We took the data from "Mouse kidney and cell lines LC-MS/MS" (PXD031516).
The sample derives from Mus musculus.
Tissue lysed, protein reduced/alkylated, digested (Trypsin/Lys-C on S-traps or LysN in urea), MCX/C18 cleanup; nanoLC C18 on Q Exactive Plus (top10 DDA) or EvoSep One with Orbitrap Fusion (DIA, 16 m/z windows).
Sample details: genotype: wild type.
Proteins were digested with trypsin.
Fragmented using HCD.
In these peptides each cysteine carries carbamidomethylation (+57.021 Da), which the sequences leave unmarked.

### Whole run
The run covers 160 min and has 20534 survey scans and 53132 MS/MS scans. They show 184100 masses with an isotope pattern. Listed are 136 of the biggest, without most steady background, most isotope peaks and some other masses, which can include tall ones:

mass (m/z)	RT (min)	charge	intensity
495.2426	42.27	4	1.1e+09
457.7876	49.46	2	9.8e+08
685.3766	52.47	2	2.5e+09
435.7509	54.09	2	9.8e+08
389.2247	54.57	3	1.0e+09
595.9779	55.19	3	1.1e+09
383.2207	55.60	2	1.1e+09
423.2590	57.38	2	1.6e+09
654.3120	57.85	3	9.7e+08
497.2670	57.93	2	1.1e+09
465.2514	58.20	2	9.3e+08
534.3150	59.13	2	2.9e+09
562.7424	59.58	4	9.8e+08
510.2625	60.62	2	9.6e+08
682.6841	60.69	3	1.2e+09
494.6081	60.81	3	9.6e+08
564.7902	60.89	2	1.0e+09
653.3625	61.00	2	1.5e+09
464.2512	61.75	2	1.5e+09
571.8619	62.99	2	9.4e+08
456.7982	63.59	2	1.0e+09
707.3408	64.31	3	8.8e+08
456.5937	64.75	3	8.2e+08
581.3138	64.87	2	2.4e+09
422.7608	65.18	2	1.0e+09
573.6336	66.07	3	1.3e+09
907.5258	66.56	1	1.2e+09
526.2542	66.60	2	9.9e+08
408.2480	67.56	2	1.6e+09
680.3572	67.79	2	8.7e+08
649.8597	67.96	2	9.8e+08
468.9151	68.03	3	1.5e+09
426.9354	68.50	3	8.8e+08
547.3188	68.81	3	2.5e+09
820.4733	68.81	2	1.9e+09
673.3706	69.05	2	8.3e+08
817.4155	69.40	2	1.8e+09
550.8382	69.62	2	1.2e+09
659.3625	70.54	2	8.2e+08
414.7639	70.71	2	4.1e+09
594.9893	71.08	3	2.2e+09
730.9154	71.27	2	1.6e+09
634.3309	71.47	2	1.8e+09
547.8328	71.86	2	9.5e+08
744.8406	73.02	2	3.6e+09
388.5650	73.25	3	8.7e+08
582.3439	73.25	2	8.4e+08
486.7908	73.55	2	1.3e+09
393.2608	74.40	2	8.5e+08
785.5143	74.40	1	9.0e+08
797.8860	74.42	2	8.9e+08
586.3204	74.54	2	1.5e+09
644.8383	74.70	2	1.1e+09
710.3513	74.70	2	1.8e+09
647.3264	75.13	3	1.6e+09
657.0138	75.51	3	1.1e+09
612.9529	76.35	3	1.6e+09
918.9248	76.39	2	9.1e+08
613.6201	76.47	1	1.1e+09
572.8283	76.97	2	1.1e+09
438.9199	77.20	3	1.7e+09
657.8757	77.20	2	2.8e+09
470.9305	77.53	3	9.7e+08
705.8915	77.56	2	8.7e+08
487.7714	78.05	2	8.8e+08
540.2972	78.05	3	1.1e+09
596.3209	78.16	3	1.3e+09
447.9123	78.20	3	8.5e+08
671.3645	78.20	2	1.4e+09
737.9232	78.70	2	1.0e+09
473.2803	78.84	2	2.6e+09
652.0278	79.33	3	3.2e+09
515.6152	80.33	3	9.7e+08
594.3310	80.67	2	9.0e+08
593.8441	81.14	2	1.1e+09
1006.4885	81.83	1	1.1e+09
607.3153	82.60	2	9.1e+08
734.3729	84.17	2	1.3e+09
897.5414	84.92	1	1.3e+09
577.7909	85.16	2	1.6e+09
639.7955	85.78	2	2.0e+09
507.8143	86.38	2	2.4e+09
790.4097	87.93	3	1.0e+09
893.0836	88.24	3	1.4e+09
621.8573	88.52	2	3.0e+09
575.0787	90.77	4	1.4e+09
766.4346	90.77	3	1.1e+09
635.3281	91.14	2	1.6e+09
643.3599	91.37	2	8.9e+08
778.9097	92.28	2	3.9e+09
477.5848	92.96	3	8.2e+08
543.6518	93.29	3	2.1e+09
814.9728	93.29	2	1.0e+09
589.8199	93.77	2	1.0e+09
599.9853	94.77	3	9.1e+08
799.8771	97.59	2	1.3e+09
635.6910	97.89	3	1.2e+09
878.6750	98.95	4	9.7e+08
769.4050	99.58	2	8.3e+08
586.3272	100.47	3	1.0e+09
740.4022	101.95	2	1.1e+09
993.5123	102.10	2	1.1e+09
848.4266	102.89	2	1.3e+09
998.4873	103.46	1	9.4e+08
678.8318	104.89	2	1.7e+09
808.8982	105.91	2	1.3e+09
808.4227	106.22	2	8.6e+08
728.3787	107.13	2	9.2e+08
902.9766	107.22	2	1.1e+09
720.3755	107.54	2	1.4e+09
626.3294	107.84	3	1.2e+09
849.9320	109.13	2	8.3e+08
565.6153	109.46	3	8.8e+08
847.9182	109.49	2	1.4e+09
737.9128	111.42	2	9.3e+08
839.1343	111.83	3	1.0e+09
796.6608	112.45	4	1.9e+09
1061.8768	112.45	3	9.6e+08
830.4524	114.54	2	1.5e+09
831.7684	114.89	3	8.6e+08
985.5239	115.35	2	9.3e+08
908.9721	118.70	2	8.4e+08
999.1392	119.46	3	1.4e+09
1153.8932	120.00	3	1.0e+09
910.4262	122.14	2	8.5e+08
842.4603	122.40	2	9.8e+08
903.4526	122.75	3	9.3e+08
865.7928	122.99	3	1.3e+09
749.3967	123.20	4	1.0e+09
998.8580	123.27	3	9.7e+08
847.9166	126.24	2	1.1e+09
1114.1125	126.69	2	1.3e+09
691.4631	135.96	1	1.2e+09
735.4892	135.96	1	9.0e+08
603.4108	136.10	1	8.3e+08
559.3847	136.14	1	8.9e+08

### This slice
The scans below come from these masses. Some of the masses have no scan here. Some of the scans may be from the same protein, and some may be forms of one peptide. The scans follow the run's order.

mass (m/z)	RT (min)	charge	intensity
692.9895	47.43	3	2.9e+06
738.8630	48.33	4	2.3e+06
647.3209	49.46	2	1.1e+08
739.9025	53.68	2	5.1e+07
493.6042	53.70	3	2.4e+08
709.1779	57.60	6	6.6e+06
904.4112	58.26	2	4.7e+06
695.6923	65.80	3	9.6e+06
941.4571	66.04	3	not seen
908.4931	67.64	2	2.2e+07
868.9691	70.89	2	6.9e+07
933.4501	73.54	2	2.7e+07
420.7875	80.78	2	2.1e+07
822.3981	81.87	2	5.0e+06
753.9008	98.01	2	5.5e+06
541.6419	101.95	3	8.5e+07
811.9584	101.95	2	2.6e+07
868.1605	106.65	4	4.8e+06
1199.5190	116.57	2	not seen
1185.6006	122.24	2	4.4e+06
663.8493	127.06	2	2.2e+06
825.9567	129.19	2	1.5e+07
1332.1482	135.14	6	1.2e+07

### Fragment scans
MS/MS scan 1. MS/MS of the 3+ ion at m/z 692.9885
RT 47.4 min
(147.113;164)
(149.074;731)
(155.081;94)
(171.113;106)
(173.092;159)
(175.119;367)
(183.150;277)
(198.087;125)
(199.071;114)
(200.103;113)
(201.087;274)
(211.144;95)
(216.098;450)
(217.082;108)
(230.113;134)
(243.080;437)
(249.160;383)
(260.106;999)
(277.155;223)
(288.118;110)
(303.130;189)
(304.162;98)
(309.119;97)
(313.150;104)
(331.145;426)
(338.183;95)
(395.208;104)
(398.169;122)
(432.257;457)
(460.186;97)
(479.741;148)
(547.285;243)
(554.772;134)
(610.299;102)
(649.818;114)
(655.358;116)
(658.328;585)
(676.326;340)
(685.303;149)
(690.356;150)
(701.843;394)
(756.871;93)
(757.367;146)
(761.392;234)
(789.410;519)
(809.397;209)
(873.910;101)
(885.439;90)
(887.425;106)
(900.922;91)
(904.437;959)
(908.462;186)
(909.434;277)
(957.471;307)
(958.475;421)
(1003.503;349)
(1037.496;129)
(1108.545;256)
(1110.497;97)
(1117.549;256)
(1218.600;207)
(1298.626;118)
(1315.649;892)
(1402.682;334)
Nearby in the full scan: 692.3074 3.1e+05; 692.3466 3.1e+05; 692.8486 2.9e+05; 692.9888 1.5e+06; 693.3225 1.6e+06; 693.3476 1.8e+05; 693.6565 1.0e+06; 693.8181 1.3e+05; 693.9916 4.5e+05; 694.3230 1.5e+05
Leading candidate: MQAESQSPTNVDLEDKER, probability 0.99
Source protein: 182 kDa tankyrase-1-binding protein (Tnks1bp1, P58871)
Assigned peaks: internal AE-CO (173.092), y1+ (175.119), internal SQ-H2O (198.087), internal ES-H2O (199.071), internal QA (200.103), internal AE (201.087), internal SQ (216.098), internal ES (217.082), b2-NH3+ (243.080), b2+ (260.106), internal AES (288.118), internal SQS (303.130), y2+ (304.162), internal QSP (313.150), b3+ (331.145), y6++ (395.208), y3+ (432.257), b4+ (460.186), y4+ (547.285), y11-NH3++ (649.818), y11++ (658.328), y5+ (676.326), y12++ (701.843), y13-H2O++ (756.871), y13-NH3++ (757.367), y6+ (789.410), y14++ (809.397), y15++ (873.910), y16-NH3++ (900.922), y7+ (904.437), y16++ (909.434), y8+ (1003.503), y9+ (1117.549), y10+ (1218.600), y11-NH3+ (1298.626), y11+ (1315.649), y12+ (1402.682)

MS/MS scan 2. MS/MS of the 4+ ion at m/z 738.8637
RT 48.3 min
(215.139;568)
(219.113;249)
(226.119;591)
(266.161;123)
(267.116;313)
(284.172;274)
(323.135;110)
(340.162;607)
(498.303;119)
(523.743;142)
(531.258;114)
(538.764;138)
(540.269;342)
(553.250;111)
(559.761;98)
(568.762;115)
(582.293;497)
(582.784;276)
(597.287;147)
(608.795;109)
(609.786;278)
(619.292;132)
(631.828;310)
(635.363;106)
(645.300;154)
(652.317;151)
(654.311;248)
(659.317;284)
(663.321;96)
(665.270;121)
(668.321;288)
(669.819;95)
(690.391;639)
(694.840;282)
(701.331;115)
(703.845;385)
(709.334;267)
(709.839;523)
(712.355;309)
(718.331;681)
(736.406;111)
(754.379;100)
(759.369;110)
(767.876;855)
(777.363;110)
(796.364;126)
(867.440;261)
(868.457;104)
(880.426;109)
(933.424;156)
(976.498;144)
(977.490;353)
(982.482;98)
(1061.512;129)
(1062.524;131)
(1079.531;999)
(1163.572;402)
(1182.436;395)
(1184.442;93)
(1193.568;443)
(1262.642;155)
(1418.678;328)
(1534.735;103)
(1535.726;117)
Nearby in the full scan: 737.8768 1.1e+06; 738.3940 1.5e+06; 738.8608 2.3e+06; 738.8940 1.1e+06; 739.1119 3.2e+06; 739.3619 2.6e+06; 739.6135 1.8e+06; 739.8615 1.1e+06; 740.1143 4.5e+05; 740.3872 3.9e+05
Leading candidate: VPGNFHVSTHSATAQPQNPDMTHTIHK, probability 0.99
Source protein: Endoplasmic reticulum-Golgi intermediate compartment protein 1 (Ergic1, Q9DC16)
Assigned peaks: internal TI (215.139), internal QP (226.119), y2-H2O+ (266.161), y2+ (284.172), internal PQN (340.162), y4+ (498.303), y9-H2O++ (531.258), b10++ (538.764), y9++ (540.269), internal PGNFH (553.250), b11++ (582.293), y10++ (597.287), b12-H2O++ (608.795), y5+ (635.363), b6+ (652.317), b13-H2O++ (659.317), b13++ (668.321), b14-H2O++ (694.840), y12-NH3++ (701.331), b14++ (703.845), y12++ (709.839), y6+ (736.406), b15-NH3++ (759.369), b15++ (767.876), y7+ (867.440), b17++ (880.426), y8+ (982.482), y9-H2O+ (1061.512), y9-H2O+ 13C (1062.524), y9+ (1079.531), b11+ (1163.572), y10+ (1193.568), y12+ (1418.678), b15+ (1534.735), b15+ 13C (1535.726)

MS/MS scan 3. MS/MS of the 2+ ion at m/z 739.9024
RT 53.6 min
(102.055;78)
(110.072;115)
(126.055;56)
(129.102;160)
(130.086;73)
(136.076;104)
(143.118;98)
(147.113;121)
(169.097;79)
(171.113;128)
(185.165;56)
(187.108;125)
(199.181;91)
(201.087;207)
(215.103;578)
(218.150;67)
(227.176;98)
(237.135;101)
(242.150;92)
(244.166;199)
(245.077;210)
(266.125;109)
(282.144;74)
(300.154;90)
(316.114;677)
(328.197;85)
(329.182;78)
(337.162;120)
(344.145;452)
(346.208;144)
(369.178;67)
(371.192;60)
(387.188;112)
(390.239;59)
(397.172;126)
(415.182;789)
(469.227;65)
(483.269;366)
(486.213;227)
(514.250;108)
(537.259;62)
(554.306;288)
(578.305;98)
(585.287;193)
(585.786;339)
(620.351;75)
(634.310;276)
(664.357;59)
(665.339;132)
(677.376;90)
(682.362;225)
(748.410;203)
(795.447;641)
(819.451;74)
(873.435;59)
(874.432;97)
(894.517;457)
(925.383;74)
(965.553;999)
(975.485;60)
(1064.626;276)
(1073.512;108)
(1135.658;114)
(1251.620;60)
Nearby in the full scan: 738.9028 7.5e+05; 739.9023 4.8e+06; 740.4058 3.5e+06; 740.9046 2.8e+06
Leading candidate: VDEAVAVLQAHQAK, probability 0.99
Source protein: Polyadenylate-binding protein 1 (Pabpc1, P29341)
Assigned peaks: immonium E (102.055), immonium H (110.072), y1-H2O+ (129.102), y1-NH3+ (130.086), internal AV-CO (143.118), y1+ (147.113), internal AV (171.113), a2+ (187.108), internal EA (201.087), b2+ (215.103), y2+ (218.150), internal LQ (242.150), internal DE (245.077), internal HQ (266.125), internal EAV-H2O (282.144), internal EAV (300.154), internal DEA (316.114), y3-H2O+ (328.197), y3-NH3+ (329.182), internal QAH (337.162), b3+ (344.145), y3+ (346.208), internal EAVA (371.192), a4+ (387.188), b4-H2O+ (397.172), b4+ (415.182), y4+ (483.269), b5+ (514.250), y5+ (554.306), b6+ (585.287), y6-NH3+ (665.339), y6+ (682.362), y7+ (795.447), y8+ (894.517), y9+ (965.553), y10+ (1064.626), y11+ (1135.658)

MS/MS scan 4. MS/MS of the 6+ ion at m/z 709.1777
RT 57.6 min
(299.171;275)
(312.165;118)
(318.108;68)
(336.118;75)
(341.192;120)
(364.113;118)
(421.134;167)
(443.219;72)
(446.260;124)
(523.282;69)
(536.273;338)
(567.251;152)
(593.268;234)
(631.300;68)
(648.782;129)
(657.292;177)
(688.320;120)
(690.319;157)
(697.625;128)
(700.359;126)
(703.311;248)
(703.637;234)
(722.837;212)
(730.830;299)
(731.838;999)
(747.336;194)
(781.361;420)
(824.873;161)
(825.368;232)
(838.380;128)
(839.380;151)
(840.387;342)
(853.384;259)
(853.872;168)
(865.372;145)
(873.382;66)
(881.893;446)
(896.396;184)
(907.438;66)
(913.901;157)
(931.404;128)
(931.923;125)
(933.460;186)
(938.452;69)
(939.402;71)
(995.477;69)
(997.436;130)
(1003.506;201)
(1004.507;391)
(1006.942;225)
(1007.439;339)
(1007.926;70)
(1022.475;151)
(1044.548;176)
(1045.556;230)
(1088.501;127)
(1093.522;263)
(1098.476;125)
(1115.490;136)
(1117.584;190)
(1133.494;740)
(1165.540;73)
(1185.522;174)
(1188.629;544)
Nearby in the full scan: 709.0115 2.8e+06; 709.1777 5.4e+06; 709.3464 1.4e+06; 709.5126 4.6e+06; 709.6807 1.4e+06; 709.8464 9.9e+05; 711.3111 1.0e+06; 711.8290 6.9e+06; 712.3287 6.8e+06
Leading candidate: VNLGENIEEAHATKEPIQEVNADANVGSGKPGEENEHHGK picked at isotope +2, probability 0.40; or VNLGENIEEAHATKEPIQEVNADAN[Deamidated]VGSGKPGEENEHHGK picked at isotope +1, probability 0.05; or VN[Deamidated]LGENIEEAHATKEPIQEVNADANVGSGKPGEENEHHGK picked at isotope +1, probability 0.05; or anything else, probability 0.50
Either deamidation, or the instrument picked a heavier isotope.
Source protein: Cytoskeleton-associated protein 2 (Ckap2, Q3V1H1), if the peptide is right
Assigned peaks for the first candidate: y3+ (341.192), y10++ (567.251), y11++ (631.300), y14-H2O++ (722.837), y14++ (731.838), y15++ (781.361), y16++ (838.380), y10-H2O+ (1115.490), y10+ (1133.494)

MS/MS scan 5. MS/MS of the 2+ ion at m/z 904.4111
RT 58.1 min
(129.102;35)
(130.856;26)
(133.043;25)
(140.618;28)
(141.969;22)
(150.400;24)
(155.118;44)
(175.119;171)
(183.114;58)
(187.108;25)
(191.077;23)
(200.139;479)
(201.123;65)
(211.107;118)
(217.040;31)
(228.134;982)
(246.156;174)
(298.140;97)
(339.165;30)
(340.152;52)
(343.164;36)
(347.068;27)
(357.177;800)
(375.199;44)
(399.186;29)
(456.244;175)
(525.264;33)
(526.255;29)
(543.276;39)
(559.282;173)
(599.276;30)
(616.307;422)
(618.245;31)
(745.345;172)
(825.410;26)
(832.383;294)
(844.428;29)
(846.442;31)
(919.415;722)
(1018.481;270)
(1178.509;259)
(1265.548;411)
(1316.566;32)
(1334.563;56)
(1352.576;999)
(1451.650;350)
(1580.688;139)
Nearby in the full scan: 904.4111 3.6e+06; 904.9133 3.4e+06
Leading candidate: NLEVSSCVSSEGPSEAR, probability 0.99
Source protein: 182 kDa tankyrase-1-binding protein (Tnks1bp1, P58871)
Assigned peaks: immonium C(cam) (133.043), y1+ (175.119), internal VS (187.108), a2+ (200.139), b2-NH3+ (211.107), b2+ (228.134), y2+ (246.156), b3-H2O+ (339.165), b3-NH3+ (340.152), b3+ (357.177), y3+ (375.199), b4+ (456.244), b5-H2O+ (525.264), b5-NH3+ (526.255), b5+ (543.276), y5+ (559.282), y6-NH3+ (599.276), y6+ (616.307), y7+ (745.345), y8+ (832.383), y9+ (919.415), y10+ (1018.481), y11+ (1178.509), y12+ (1265.548), y13-H2O+ (1334.563), y13+ (1352.576), y14+ (1451.650), y15+ (1580.688)

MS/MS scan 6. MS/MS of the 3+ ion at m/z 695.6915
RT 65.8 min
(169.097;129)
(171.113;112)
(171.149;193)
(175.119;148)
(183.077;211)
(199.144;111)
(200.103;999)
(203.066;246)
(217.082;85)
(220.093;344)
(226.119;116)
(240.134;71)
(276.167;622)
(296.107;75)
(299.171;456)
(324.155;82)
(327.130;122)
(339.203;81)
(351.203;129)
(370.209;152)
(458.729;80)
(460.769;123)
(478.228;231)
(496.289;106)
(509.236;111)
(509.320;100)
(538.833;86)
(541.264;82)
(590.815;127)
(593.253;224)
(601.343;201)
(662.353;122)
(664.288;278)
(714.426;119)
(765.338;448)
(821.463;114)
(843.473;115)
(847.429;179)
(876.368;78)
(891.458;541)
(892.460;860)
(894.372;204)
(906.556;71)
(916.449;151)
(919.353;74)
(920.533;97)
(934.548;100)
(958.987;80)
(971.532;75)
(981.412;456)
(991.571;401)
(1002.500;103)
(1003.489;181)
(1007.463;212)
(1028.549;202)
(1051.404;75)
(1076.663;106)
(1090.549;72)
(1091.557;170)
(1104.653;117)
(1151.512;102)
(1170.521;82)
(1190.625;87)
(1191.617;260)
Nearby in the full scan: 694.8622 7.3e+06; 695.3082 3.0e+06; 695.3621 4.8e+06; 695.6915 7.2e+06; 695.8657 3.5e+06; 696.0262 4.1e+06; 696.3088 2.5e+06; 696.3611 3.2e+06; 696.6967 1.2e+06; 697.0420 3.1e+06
Leading candidate: APAIRPGGTLGLSETADSDTR, probability 0.99
Source protein: 182 kDa tankyrase-1-binding protein (Tnks1bp1, P58871)
Assigned peaks: b2+ (169.097), y1+ (175.119), b3+ (240.134), y2+ (276.167), y4+ (478.228), b11++ (496.289), b5+ (509.320), y5+ (593.253), y6+ (664.288), y7+ (765.338), b9+ (821.463), y8-H2O+ (876.368), y8+ (894.372), a10+ (906.556), b10+ (934.548), y19++ (958.987), y9+ (981.412), b11+ (991.571), a12+ (1076.663), b12+ (1104.653), y11+ (1151.512)
Further peaks fit a co-eluting peptide: AQVAQPGGDTIFGK/2 at m/z 694.86, with b2+ (200.103), b3+ (299.171), y3+ (351.203), b4+ (370.209), y9+ (891.458), y11+ (1090.549)

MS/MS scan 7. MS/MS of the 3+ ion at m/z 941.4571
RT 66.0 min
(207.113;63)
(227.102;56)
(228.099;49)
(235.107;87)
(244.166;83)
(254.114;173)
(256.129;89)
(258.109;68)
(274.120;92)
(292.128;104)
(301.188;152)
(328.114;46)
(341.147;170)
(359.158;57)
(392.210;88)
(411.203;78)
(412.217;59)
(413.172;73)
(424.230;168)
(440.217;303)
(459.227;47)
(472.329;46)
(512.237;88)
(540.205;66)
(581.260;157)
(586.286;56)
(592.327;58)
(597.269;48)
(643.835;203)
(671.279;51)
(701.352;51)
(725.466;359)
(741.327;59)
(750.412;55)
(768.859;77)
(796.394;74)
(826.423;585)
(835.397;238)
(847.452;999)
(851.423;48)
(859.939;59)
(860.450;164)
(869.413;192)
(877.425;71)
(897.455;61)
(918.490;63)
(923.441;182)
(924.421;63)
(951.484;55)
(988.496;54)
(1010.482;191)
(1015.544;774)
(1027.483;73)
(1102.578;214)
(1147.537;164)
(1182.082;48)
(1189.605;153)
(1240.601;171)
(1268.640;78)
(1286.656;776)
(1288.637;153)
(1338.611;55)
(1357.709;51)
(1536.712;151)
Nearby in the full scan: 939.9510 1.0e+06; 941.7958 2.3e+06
Leading candidate: FSGFSAAKPNNSEQAPSSPAPGTSLSASK, probability 0.99
Source protein: DNA ligase 3 (Lig3, P97386)
Assigned peaks: a2+ (207.113), b2+ (235.107), internal APS (256.129), internal EQ (258.109), b3-H2O+ (274.120), b3+ (292.128), y4+ (392.210), y9++ (424.230), internal PSSPA (440.217), y6+ (592.327), b6+ (597.269), y14++ (643.835), y8+ (750.412), b15++ (768.859), b8+ (796.394), y9+ (847.452), y18++ (851.423), y10+ (918.490), y11+ (1015.544), y12+ (1102.578), y13+ (1189.605), y14-H2O+ (1268.640), y14+ (1286.656), b28++ (1338.611), y15+ (1357.709), b15+ (1536.712)

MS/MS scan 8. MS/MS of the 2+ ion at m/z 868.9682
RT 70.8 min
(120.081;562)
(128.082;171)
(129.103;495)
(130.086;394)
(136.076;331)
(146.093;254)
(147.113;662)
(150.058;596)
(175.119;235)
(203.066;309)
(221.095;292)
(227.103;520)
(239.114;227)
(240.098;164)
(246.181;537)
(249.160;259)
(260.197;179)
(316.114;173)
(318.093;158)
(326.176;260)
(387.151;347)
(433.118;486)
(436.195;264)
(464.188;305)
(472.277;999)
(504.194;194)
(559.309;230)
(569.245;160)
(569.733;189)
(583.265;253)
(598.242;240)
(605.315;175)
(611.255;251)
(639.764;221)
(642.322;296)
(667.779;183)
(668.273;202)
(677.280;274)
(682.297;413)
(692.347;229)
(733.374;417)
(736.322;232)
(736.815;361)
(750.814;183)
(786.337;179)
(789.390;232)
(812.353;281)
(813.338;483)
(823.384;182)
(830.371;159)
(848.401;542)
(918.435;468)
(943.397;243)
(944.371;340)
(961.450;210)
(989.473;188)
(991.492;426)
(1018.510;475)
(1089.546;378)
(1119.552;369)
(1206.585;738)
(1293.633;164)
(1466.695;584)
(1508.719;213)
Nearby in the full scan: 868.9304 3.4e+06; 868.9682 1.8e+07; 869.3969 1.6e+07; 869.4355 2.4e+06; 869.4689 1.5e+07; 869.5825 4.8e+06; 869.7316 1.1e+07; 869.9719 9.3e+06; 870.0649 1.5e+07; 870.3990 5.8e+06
Leading candidate: unassigned
A peptide near this m/z would explain some peaks: SDDDVSGAGELSSEELK/2 at m/z 869.39, with y1+ (147.113), b2+ (203.066), y2+ (260.197), b3+ (318.093), b4+ (433.118), y5+ (605.315), y6+ (692.347), y9+ (991.492), y11+ (1119.552), y12+ (1206.585)

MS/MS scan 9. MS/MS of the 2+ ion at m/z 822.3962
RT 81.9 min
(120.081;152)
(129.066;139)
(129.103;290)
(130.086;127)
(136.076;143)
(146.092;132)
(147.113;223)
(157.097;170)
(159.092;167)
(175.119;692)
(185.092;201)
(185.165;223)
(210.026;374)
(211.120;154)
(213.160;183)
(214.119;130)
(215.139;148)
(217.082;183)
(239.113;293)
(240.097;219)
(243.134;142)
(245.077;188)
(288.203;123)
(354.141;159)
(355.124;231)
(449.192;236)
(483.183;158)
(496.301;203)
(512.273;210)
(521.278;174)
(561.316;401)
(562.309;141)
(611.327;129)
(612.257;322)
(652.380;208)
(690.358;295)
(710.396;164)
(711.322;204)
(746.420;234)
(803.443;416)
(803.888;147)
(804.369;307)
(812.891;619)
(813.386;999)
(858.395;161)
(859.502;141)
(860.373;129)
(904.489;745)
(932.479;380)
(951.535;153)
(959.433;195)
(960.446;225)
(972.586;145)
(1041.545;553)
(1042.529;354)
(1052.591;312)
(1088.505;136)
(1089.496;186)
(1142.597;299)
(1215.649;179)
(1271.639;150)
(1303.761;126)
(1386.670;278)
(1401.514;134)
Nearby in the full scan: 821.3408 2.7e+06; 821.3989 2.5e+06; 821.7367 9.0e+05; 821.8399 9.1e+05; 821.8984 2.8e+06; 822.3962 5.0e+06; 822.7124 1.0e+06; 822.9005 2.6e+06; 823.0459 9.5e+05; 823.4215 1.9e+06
Leading candidate: QQDETHTLESWLR picked at isotope +1, probability 0.99
Source protein: Testis-expressed protein 10 (Tex10, Q3URQ0)
Assigned peaks: immonium W (159.092), y1+ (175.119), internal TL (215.139), internal ES (217.082), b2-H2O+ (239.113), b2-NH3+ (240.097), internal LE (243.134), internal DE (245.077), y2+ (288.203), b3-H2O+ (354.141), b3-NH3+ (355.124), b4-H2O+ (483.183), y8-H2O++ (512.273), y8++ (521.278), y4+ (561.316), y5+ (690.358), y6+ (803.443), prec-H2O++ (812.891), prec-NH3++ (813.386), y7+ (904.489), y8+ (1041.545), y9+ (1142.597), y10+ (1271.639), y11+ (1386.670)

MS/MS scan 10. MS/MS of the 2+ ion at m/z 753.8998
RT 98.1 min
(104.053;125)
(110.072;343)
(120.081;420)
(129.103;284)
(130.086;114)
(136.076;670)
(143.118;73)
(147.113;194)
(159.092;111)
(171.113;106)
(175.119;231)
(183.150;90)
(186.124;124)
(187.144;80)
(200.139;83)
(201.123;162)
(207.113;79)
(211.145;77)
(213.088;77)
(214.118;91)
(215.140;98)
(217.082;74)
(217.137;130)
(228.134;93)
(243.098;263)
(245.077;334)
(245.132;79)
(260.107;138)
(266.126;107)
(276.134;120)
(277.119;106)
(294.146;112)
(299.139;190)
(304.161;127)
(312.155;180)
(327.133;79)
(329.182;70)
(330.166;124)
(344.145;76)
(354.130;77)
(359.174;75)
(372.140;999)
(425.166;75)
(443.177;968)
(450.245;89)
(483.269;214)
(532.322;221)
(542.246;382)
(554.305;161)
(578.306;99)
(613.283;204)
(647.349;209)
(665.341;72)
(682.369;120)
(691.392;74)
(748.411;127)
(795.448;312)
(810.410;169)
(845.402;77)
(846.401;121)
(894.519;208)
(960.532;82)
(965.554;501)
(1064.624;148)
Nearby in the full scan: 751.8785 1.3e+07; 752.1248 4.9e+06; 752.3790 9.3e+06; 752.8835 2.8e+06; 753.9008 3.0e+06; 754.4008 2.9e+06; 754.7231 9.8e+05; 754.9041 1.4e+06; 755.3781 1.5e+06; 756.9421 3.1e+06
Relative to scan 3, this peptide measures about 27.99 Da heavier. Recurring here: that scan's y1+, y4+, y5+, y6+, y7+, y8+, y9+ and y10+. Moved by the same mass: that scan's b2+ to 243.098, b3+ to 372.140, b4+ to 443.177, b5+ to 542.246, b6+ to 613.283.
Leading candidate: [Formyl]-VDEAVAVLQAHQAK, probability 0.90
Source protein: Polyadenylate-binding protein 1 (Pabpc1, P29341)
Assigned peaks: immonium H (110.072), y1-H2O+ (129.103), y1-NH3+ (130.086), internal AV-CO (143.118), y1+ (147.113), internal AV (171.113), y2-H2O+ (200.139), y2-NH3+ (201.123), internal DE-CO (217.082), b2+ (243.098), internal DE (245.077), internal HQ (266.126), y3-NH3+ (329.182), a3+ (344.145), b3-H2O+ (354.130), b3+ (372.140), b4-H2O+ (425.166), b4+ (443.177), internal LQAH (450.245), y4+ (483.269), b5+ (542.246), y5+ (554.305), b6+ (613.283), y6-NH3+ (665.341), y6+ (682.369), y7+ (795.448), y8+ (894.519), y9+ (965.554), y10+ (1064.624)

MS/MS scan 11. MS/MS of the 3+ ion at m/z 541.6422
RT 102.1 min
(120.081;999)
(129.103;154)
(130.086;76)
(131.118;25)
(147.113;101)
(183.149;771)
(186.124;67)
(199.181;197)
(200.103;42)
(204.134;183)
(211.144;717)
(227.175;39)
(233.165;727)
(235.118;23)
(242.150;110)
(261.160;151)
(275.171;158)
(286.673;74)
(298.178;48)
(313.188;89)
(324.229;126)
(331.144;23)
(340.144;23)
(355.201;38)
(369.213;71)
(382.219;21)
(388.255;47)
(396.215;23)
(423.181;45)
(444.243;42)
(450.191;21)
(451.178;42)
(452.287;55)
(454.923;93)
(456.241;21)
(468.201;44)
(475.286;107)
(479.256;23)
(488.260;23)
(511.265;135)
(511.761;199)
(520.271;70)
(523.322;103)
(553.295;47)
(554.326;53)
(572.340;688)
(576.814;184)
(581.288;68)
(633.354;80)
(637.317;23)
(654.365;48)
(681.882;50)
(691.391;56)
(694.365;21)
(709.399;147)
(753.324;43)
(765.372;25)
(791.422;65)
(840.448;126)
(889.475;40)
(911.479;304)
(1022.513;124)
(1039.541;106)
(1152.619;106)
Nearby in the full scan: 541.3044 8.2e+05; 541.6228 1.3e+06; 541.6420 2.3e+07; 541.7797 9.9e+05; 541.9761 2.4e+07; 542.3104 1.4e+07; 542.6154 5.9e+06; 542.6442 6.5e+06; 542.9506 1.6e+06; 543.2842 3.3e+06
Leading candidate: LFPLIQAMHPSLAGK, probability 0.99
Source protein: Polyadenylate-binding protein 1 (Pabpc1, P29341)
Assigned peaks: immonium F (120.081), y1-H2O+ (129.103), y1-NH3+ (130.086), y1+ (147.113), internal PL-CO (183.149), y2-H2O+ (186.124), internal LI-CO (199.181), internal QA (200.103), y2+ (204.134), internal PL (211.144), internal LI (227.175), a2+ (233.165), internal HP (235.118), internal IQ (242.150), b2+ (261.160), y3+ (275.171), y6++ (286.673), internal PSL (298.178), internal IQA (313.188), internal PLI (324.229), internal QAM (331.144), internal AMH (340.144), y7++ (355.201), internal PSLA (369.213), y4+ (388.255), internal PLIQ (452.287), y13+++ (454.923), y9++ (456.241), internal QAMH (468.201), y5+ (475.286), y10-H2O++ (511.265), y10-NH3++ (511.761), y10++ (520.271), internal PLIQA (523.322), y6-H2O+ (554.326), y6+ (572.340), y11++ (576.814), y12++ (633.354), internal PLIQAM (654.365), y13++ (681.882), y7-H2O+ (691.391), y7+ (709.399), y9+ (911.479), y10-NH3+ (1022.513), y10+ (1039.541), y11+ (1152.619)

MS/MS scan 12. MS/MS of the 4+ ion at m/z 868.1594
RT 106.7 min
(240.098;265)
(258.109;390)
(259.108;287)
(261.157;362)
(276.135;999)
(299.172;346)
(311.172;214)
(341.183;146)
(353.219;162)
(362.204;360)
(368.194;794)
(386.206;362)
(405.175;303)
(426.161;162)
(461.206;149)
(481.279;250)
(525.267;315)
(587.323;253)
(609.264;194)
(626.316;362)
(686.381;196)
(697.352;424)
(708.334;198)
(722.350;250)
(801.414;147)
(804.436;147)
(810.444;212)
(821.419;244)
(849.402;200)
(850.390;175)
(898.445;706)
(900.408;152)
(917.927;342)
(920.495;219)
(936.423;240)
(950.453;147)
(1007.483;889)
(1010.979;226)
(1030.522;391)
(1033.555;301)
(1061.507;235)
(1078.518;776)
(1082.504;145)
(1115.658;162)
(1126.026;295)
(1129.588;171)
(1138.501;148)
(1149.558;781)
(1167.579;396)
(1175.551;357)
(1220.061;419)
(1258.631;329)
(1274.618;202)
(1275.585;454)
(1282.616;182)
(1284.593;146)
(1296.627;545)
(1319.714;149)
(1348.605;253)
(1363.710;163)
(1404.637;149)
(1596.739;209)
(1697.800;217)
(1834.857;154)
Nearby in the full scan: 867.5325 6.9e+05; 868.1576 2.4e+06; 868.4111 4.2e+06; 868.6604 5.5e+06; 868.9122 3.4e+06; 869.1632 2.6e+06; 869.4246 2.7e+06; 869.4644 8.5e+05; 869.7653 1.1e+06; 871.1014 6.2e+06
Leading candidate: GLQSIFQEQGMTESVHTWQDHGYLATYTNK, probability 0.99
Source protein: Spermine synthase (Sms, P97355)
Assigned peaks: internal QE-H2O (240.098), internal QE (258.109), y2+ (261.157), internal FQ (276.135), b3+ (299.172), y3+ (362.204), b4-H2O+ (368.194), b4+ (386.206), internal FQE (405.175), b5-H2O+ (481.279), y4+ (525.267), y5+ (626.316), y6+ (697.352), y7+ (810.444), y14++ (849.402), y15++ (917.927), y17++ (1010.979), y9+ (1030.522), y19++ (1126.026), y10+ (1167.579), y21++ (1220.061), y22-NH3++ (1275.585), y11+ (1282.616), y23++ (1348.605), y13+ (1596.739), y14+ (1697.800), y15+ (1834.857)

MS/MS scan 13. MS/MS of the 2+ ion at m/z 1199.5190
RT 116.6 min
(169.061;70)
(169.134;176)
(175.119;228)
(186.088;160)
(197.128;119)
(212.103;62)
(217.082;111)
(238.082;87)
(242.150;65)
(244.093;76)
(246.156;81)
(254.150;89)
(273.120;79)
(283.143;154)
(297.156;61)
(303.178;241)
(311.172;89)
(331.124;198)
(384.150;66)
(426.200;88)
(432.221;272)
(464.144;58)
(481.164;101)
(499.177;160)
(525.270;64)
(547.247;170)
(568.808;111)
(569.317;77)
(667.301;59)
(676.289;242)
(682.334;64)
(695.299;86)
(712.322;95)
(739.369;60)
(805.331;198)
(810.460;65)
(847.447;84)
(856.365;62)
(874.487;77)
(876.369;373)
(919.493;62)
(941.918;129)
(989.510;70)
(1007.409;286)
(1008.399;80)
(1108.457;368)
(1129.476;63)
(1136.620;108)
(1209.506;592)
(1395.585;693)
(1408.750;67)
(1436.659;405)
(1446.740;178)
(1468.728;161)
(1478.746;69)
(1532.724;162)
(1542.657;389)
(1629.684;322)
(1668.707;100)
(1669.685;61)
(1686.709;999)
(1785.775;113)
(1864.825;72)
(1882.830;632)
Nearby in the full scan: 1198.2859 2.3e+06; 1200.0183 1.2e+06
Leading candidate: GQSENPVGSFWTTMAEEDEQR, probability 0.99
Source protein: Cytoskeleton-associated protein 2 (Ckap2, Q3V1H1)
Assigned peaks: b2-NH3+ (169.061), internal PV-CO (169.134), y1+ (175.119), b2+ (186.088), internal PV (197.128), internal NP (212.103), internal SE (217.082), internal EN (244.093), internal PVG (254.150), b3+ (273.120), y2+ (303.178), internal NPV (311.172), internal SEN (331.124), b4-H2O+ (384.150), y3+ (432.221), b5-NH3+ (499.177), y4+ (547.247), y5+ (676.289), b7-NH3+ (695.299), b7+ (712.322), y6+ (805.331), y7+ (876.369), y16++ (941.918), y8+ (1007.409), y9+ (1108.457), y10+ (1209.506), y11+ (1395.585), y12+ (1542.657), y13+ (1629.684), y14-H2O+ (1668.707), y14-NH3+ (1669.685), y14+ (1686.709), y15+ (1785.775), y16-H2O+ (1864.825), y16+ (1882.830)

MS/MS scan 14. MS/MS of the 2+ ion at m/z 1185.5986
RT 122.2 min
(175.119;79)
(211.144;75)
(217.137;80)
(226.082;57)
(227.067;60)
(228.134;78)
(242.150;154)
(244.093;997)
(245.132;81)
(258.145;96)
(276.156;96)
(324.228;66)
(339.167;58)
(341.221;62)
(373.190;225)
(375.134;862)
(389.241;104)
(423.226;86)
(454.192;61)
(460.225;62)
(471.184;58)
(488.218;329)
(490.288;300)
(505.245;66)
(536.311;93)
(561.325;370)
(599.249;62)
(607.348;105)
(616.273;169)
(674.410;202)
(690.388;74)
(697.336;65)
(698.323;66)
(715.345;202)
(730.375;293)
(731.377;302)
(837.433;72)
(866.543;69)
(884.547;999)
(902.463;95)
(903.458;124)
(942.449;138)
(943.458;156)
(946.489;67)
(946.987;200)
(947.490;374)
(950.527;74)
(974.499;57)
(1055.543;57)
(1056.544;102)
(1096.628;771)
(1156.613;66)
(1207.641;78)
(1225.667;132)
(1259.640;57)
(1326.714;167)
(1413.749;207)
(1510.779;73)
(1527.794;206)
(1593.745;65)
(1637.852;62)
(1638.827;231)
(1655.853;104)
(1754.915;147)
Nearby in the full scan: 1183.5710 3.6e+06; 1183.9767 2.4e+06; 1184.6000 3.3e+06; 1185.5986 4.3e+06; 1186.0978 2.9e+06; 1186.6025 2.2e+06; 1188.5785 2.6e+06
Leading candidate: DQMLQVQNSTEPDPLLATLEK, probability 0.99
Source protein: Serine/threonine-protein phosphatase 6 regulatory subunit 3 (Ppp6r3, Q922D4)
Assigned peaks: internal PL (211.144), internal ML-CO (217.137), b2-H2O+ (226.082), b2-NH3+ (227.067), internal QV (228.134), internal LQ (242.150), b2+ (244.093), internal ML (245.132), y2-H2O+ (258.145), y2+ (276.156), internal PLL (324.228), internal LQV (341.221), internal QML (373.190), b3+ (375.134), y3+ (389.241), internal PDPL (423.226), a4+ (460.225), b4+ (488.218), y4+ (490.288), internal PDPLL (536.311), y5+ (561.325), b5-NH3+ (599.249), internal PDPLLA (607.348), b5+ (616.273), y6+ (674.410), b6-H2O+ (697.336), b6-NH3+ (698.323), b6+ (715.345), y8-H2O+ (866.543), y8+ (884.547), y19-NH3++ (1055.543), y10+ (1096.628), y11+ (1225.667), y12+ (1326.714), y13+ (1413.749), y14-NH3+ (1510.779), y14+ (1527.794), y15-H2O+ (1637.852), y15-NH3+ (1638.827), y15+ (1655.853), y16+ (1754.915)

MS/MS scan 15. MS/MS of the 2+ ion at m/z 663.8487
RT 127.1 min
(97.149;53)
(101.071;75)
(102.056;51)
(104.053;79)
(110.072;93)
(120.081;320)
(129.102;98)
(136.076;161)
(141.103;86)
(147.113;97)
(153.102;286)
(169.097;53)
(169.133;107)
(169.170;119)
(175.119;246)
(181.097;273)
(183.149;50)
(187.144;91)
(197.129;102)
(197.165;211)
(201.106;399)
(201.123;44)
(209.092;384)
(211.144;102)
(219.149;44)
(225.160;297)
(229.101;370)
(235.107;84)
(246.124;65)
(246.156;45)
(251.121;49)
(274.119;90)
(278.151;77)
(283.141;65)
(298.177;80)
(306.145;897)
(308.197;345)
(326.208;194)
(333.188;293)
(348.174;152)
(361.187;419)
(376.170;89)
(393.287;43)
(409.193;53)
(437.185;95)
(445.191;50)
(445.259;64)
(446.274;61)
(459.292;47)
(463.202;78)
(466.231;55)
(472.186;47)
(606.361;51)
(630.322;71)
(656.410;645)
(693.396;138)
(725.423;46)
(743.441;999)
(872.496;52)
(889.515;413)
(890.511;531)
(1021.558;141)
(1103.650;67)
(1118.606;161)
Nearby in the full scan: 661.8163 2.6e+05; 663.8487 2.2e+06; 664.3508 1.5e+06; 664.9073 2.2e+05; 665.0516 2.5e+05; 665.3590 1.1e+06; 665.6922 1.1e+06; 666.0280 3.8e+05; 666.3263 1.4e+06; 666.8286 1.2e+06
Leading candidate: [Gln->pyro-Glu]-QPPMFSPLISAR, probability 0.99
Source protein: Intersectin-2 (Itsn2, Q9Z0R6)
Assigned peaks: immonium Q (101.071), immonium M (104.053), immonium F (120.081), y1+ (175.119), a2+ (181.097), internal PL-CO (183.149), internal PM-CO (201.106), internal IS (201.123), b2+ (209.092), internal PL (211.144), internal PM (229.101), internal FS (235.107), y2+ (246.156), a3+ (278.151), internal SPL (298.177), b3+ (306.145), y3+ (333.188), internal PMF (376.170), a4+ (409.193), b4+ (437.185), y4+ (446.274), internal PMFS (463.202), y6+ (656.410), y7+ (743.441), y8-H2O+ (872.496), y8+ (890.511), y9+ (1021.558), y10+ (1118.606)

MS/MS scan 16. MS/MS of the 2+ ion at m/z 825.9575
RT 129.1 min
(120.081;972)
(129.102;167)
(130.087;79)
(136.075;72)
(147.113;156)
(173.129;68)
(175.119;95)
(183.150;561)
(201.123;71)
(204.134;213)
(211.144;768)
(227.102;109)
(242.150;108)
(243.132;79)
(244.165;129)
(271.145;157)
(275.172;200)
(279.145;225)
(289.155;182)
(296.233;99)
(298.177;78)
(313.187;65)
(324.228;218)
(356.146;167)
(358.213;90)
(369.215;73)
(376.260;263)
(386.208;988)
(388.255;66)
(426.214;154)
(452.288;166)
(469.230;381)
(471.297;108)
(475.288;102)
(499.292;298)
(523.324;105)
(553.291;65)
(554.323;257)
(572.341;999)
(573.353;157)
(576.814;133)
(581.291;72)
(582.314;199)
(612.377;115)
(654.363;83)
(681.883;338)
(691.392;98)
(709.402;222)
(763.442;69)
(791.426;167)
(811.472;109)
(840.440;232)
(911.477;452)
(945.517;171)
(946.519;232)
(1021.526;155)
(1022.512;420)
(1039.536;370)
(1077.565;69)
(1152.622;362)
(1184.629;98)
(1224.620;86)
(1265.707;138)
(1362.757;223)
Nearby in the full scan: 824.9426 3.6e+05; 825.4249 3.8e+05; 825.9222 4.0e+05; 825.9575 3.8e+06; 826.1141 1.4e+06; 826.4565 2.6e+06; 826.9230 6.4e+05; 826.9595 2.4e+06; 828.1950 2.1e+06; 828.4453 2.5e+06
Relative to scan 11, the neutral mass is about 28.00 Da heavier. The peaks in common include that scan's y5+, y6+, y7+, y9+, y10+, y11+, y11++ and y13++. Shifted by that mass: that scan's b2+ to 289.155.
Leading candidate: [Formyl]-LFPLIQAMHPSLAGK, probability 0.90
Source protein: Polyadenylate-binding protein 1 (Pabpc1, P29341)
Assigned peaks: immonium F (120.081), y1-H2O+ (129.102), y1-NH3+ (130.087), y1+ (147.113), internal SL-CO (173.129), internal PL-CO (183.150), internal SL (201.123), y2+ (204.134), internal PL (211.144), internal IQ (242.150), b2-H2O+ (271.145), y3+ (275.172), b2+ (289.155), internal PSL (298.177), internal IQA (313.187), internal PLI (324.228), a3+ (358.213), internal PSLA (369.215), b3+ (386.208), y4+ (388.255), internal PLIQ (452.288), a4+ (471.297), y5+ (475.288), b4+ (499.292), internal PLIQA (523.324), y6+ (572.341), y11++ (576.814), b5+ (612.377), internal PLIQAM (654.363), y13++ (681.883), y7-H2O+ (691.392), y7+ (709.402), b7+ (811.472), y8+ (840.440), y9+ (911.477), y10-H2O+ (1021.526), y10-NH3+ (1022.512), y10+ (1039.536), y11+ (1152.622), y12+ (1265.707), y13+ (1362.757)

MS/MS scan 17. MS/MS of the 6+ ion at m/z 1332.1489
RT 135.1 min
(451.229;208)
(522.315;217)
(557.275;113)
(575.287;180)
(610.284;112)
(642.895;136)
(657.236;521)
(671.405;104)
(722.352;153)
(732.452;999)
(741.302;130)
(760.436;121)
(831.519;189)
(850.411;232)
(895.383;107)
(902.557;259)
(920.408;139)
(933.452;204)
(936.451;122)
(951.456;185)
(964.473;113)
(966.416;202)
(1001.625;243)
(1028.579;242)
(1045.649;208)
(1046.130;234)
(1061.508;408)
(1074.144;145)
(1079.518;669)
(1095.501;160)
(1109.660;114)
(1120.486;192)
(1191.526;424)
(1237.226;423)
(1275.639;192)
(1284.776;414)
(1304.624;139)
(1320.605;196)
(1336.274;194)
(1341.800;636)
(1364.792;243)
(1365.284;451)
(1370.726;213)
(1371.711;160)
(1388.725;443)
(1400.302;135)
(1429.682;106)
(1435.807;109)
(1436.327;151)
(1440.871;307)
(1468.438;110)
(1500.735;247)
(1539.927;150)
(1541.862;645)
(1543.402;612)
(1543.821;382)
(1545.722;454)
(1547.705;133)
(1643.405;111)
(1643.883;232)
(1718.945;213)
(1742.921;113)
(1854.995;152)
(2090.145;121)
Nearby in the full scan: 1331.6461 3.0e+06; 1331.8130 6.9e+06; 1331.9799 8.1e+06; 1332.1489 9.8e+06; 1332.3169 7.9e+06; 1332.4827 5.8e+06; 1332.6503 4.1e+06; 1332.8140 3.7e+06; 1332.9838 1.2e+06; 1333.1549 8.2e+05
Leading candidate: no reliable match

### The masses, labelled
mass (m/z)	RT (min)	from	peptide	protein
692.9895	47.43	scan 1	MQAESQSPTNVDLEDKER	Tnks1bp1
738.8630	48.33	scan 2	VPGNFHVSTHSATAQPQNPDMTHTIHK	Ergic1
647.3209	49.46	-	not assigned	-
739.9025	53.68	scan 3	VDEAVAVLQAHQAK	Pabpc1
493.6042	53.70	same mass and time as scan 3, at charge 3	VDEAVAVLQAHQAK	Pabpc1
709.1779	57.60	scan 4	VNLGENIEEAHATKEPIQEVNADANVGSGKPGEENEHHGK picked at isotope +2 (only a guess)	Ckap2, if the peptide is right
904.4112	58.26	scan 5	NLEVSSCVSSEGPSEAR	Tnks1bp1
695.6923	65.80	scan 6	APAIRPGGTLGLSETADSDTR	Tnks1bp1
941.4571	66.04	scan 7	FSGFSAAKPNNSEQAPSSPAPGTSLSASK	Lig3
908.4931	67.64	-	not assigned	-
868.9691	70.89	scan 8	not assigned	-
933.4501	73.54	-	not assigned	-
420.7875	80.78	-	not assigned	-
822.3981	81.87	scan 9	QQDETHTLESWLR picked at isotope +1	Tex10
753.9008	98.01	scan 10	[Formyl]-VDEAVAVLQAHQAK	Pabpc1
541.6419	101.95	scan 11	LFPLIQAMHPSLAGK	Pabpc1
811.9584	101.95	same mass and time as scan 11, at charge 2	LFPLIQAMHPSLAGK	Pabpc1
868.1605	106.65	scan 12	GLQSIFQEQGMTESVHTWQDHGYLATYTNK	Sms
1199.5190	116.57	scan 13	GQSENPVGSFWTTMAEEDEQR	Ckap2
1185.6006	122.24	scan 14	DQMLQVQNSTEPDPLLATLEK	Ppp6r3
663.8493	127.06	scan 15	[Gln->pyro-Glu]-QPPMFSPLISAR	Itsn2
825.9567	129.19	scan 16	[Formyl]-LFPLIQAMHPSLAGK	Pabpc1
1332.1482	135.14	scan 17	not assigned	-

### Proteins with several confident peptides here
- Scans 1, 5 and 6: 3 peptides of 182 kDa tankyrase-1-binding protein (Tnks1bp1, P58871). These scans cover residues 1057-1074, 1162-1178 and 1576-1596 of its 1720 residues.
- Scans 3, 10, 11 and 16: 2 peptides of Polyadenylate-binding protein 1 (Pabpc1, P29341). These scans cover residues 566-580 and 607-620 of its 636 residues.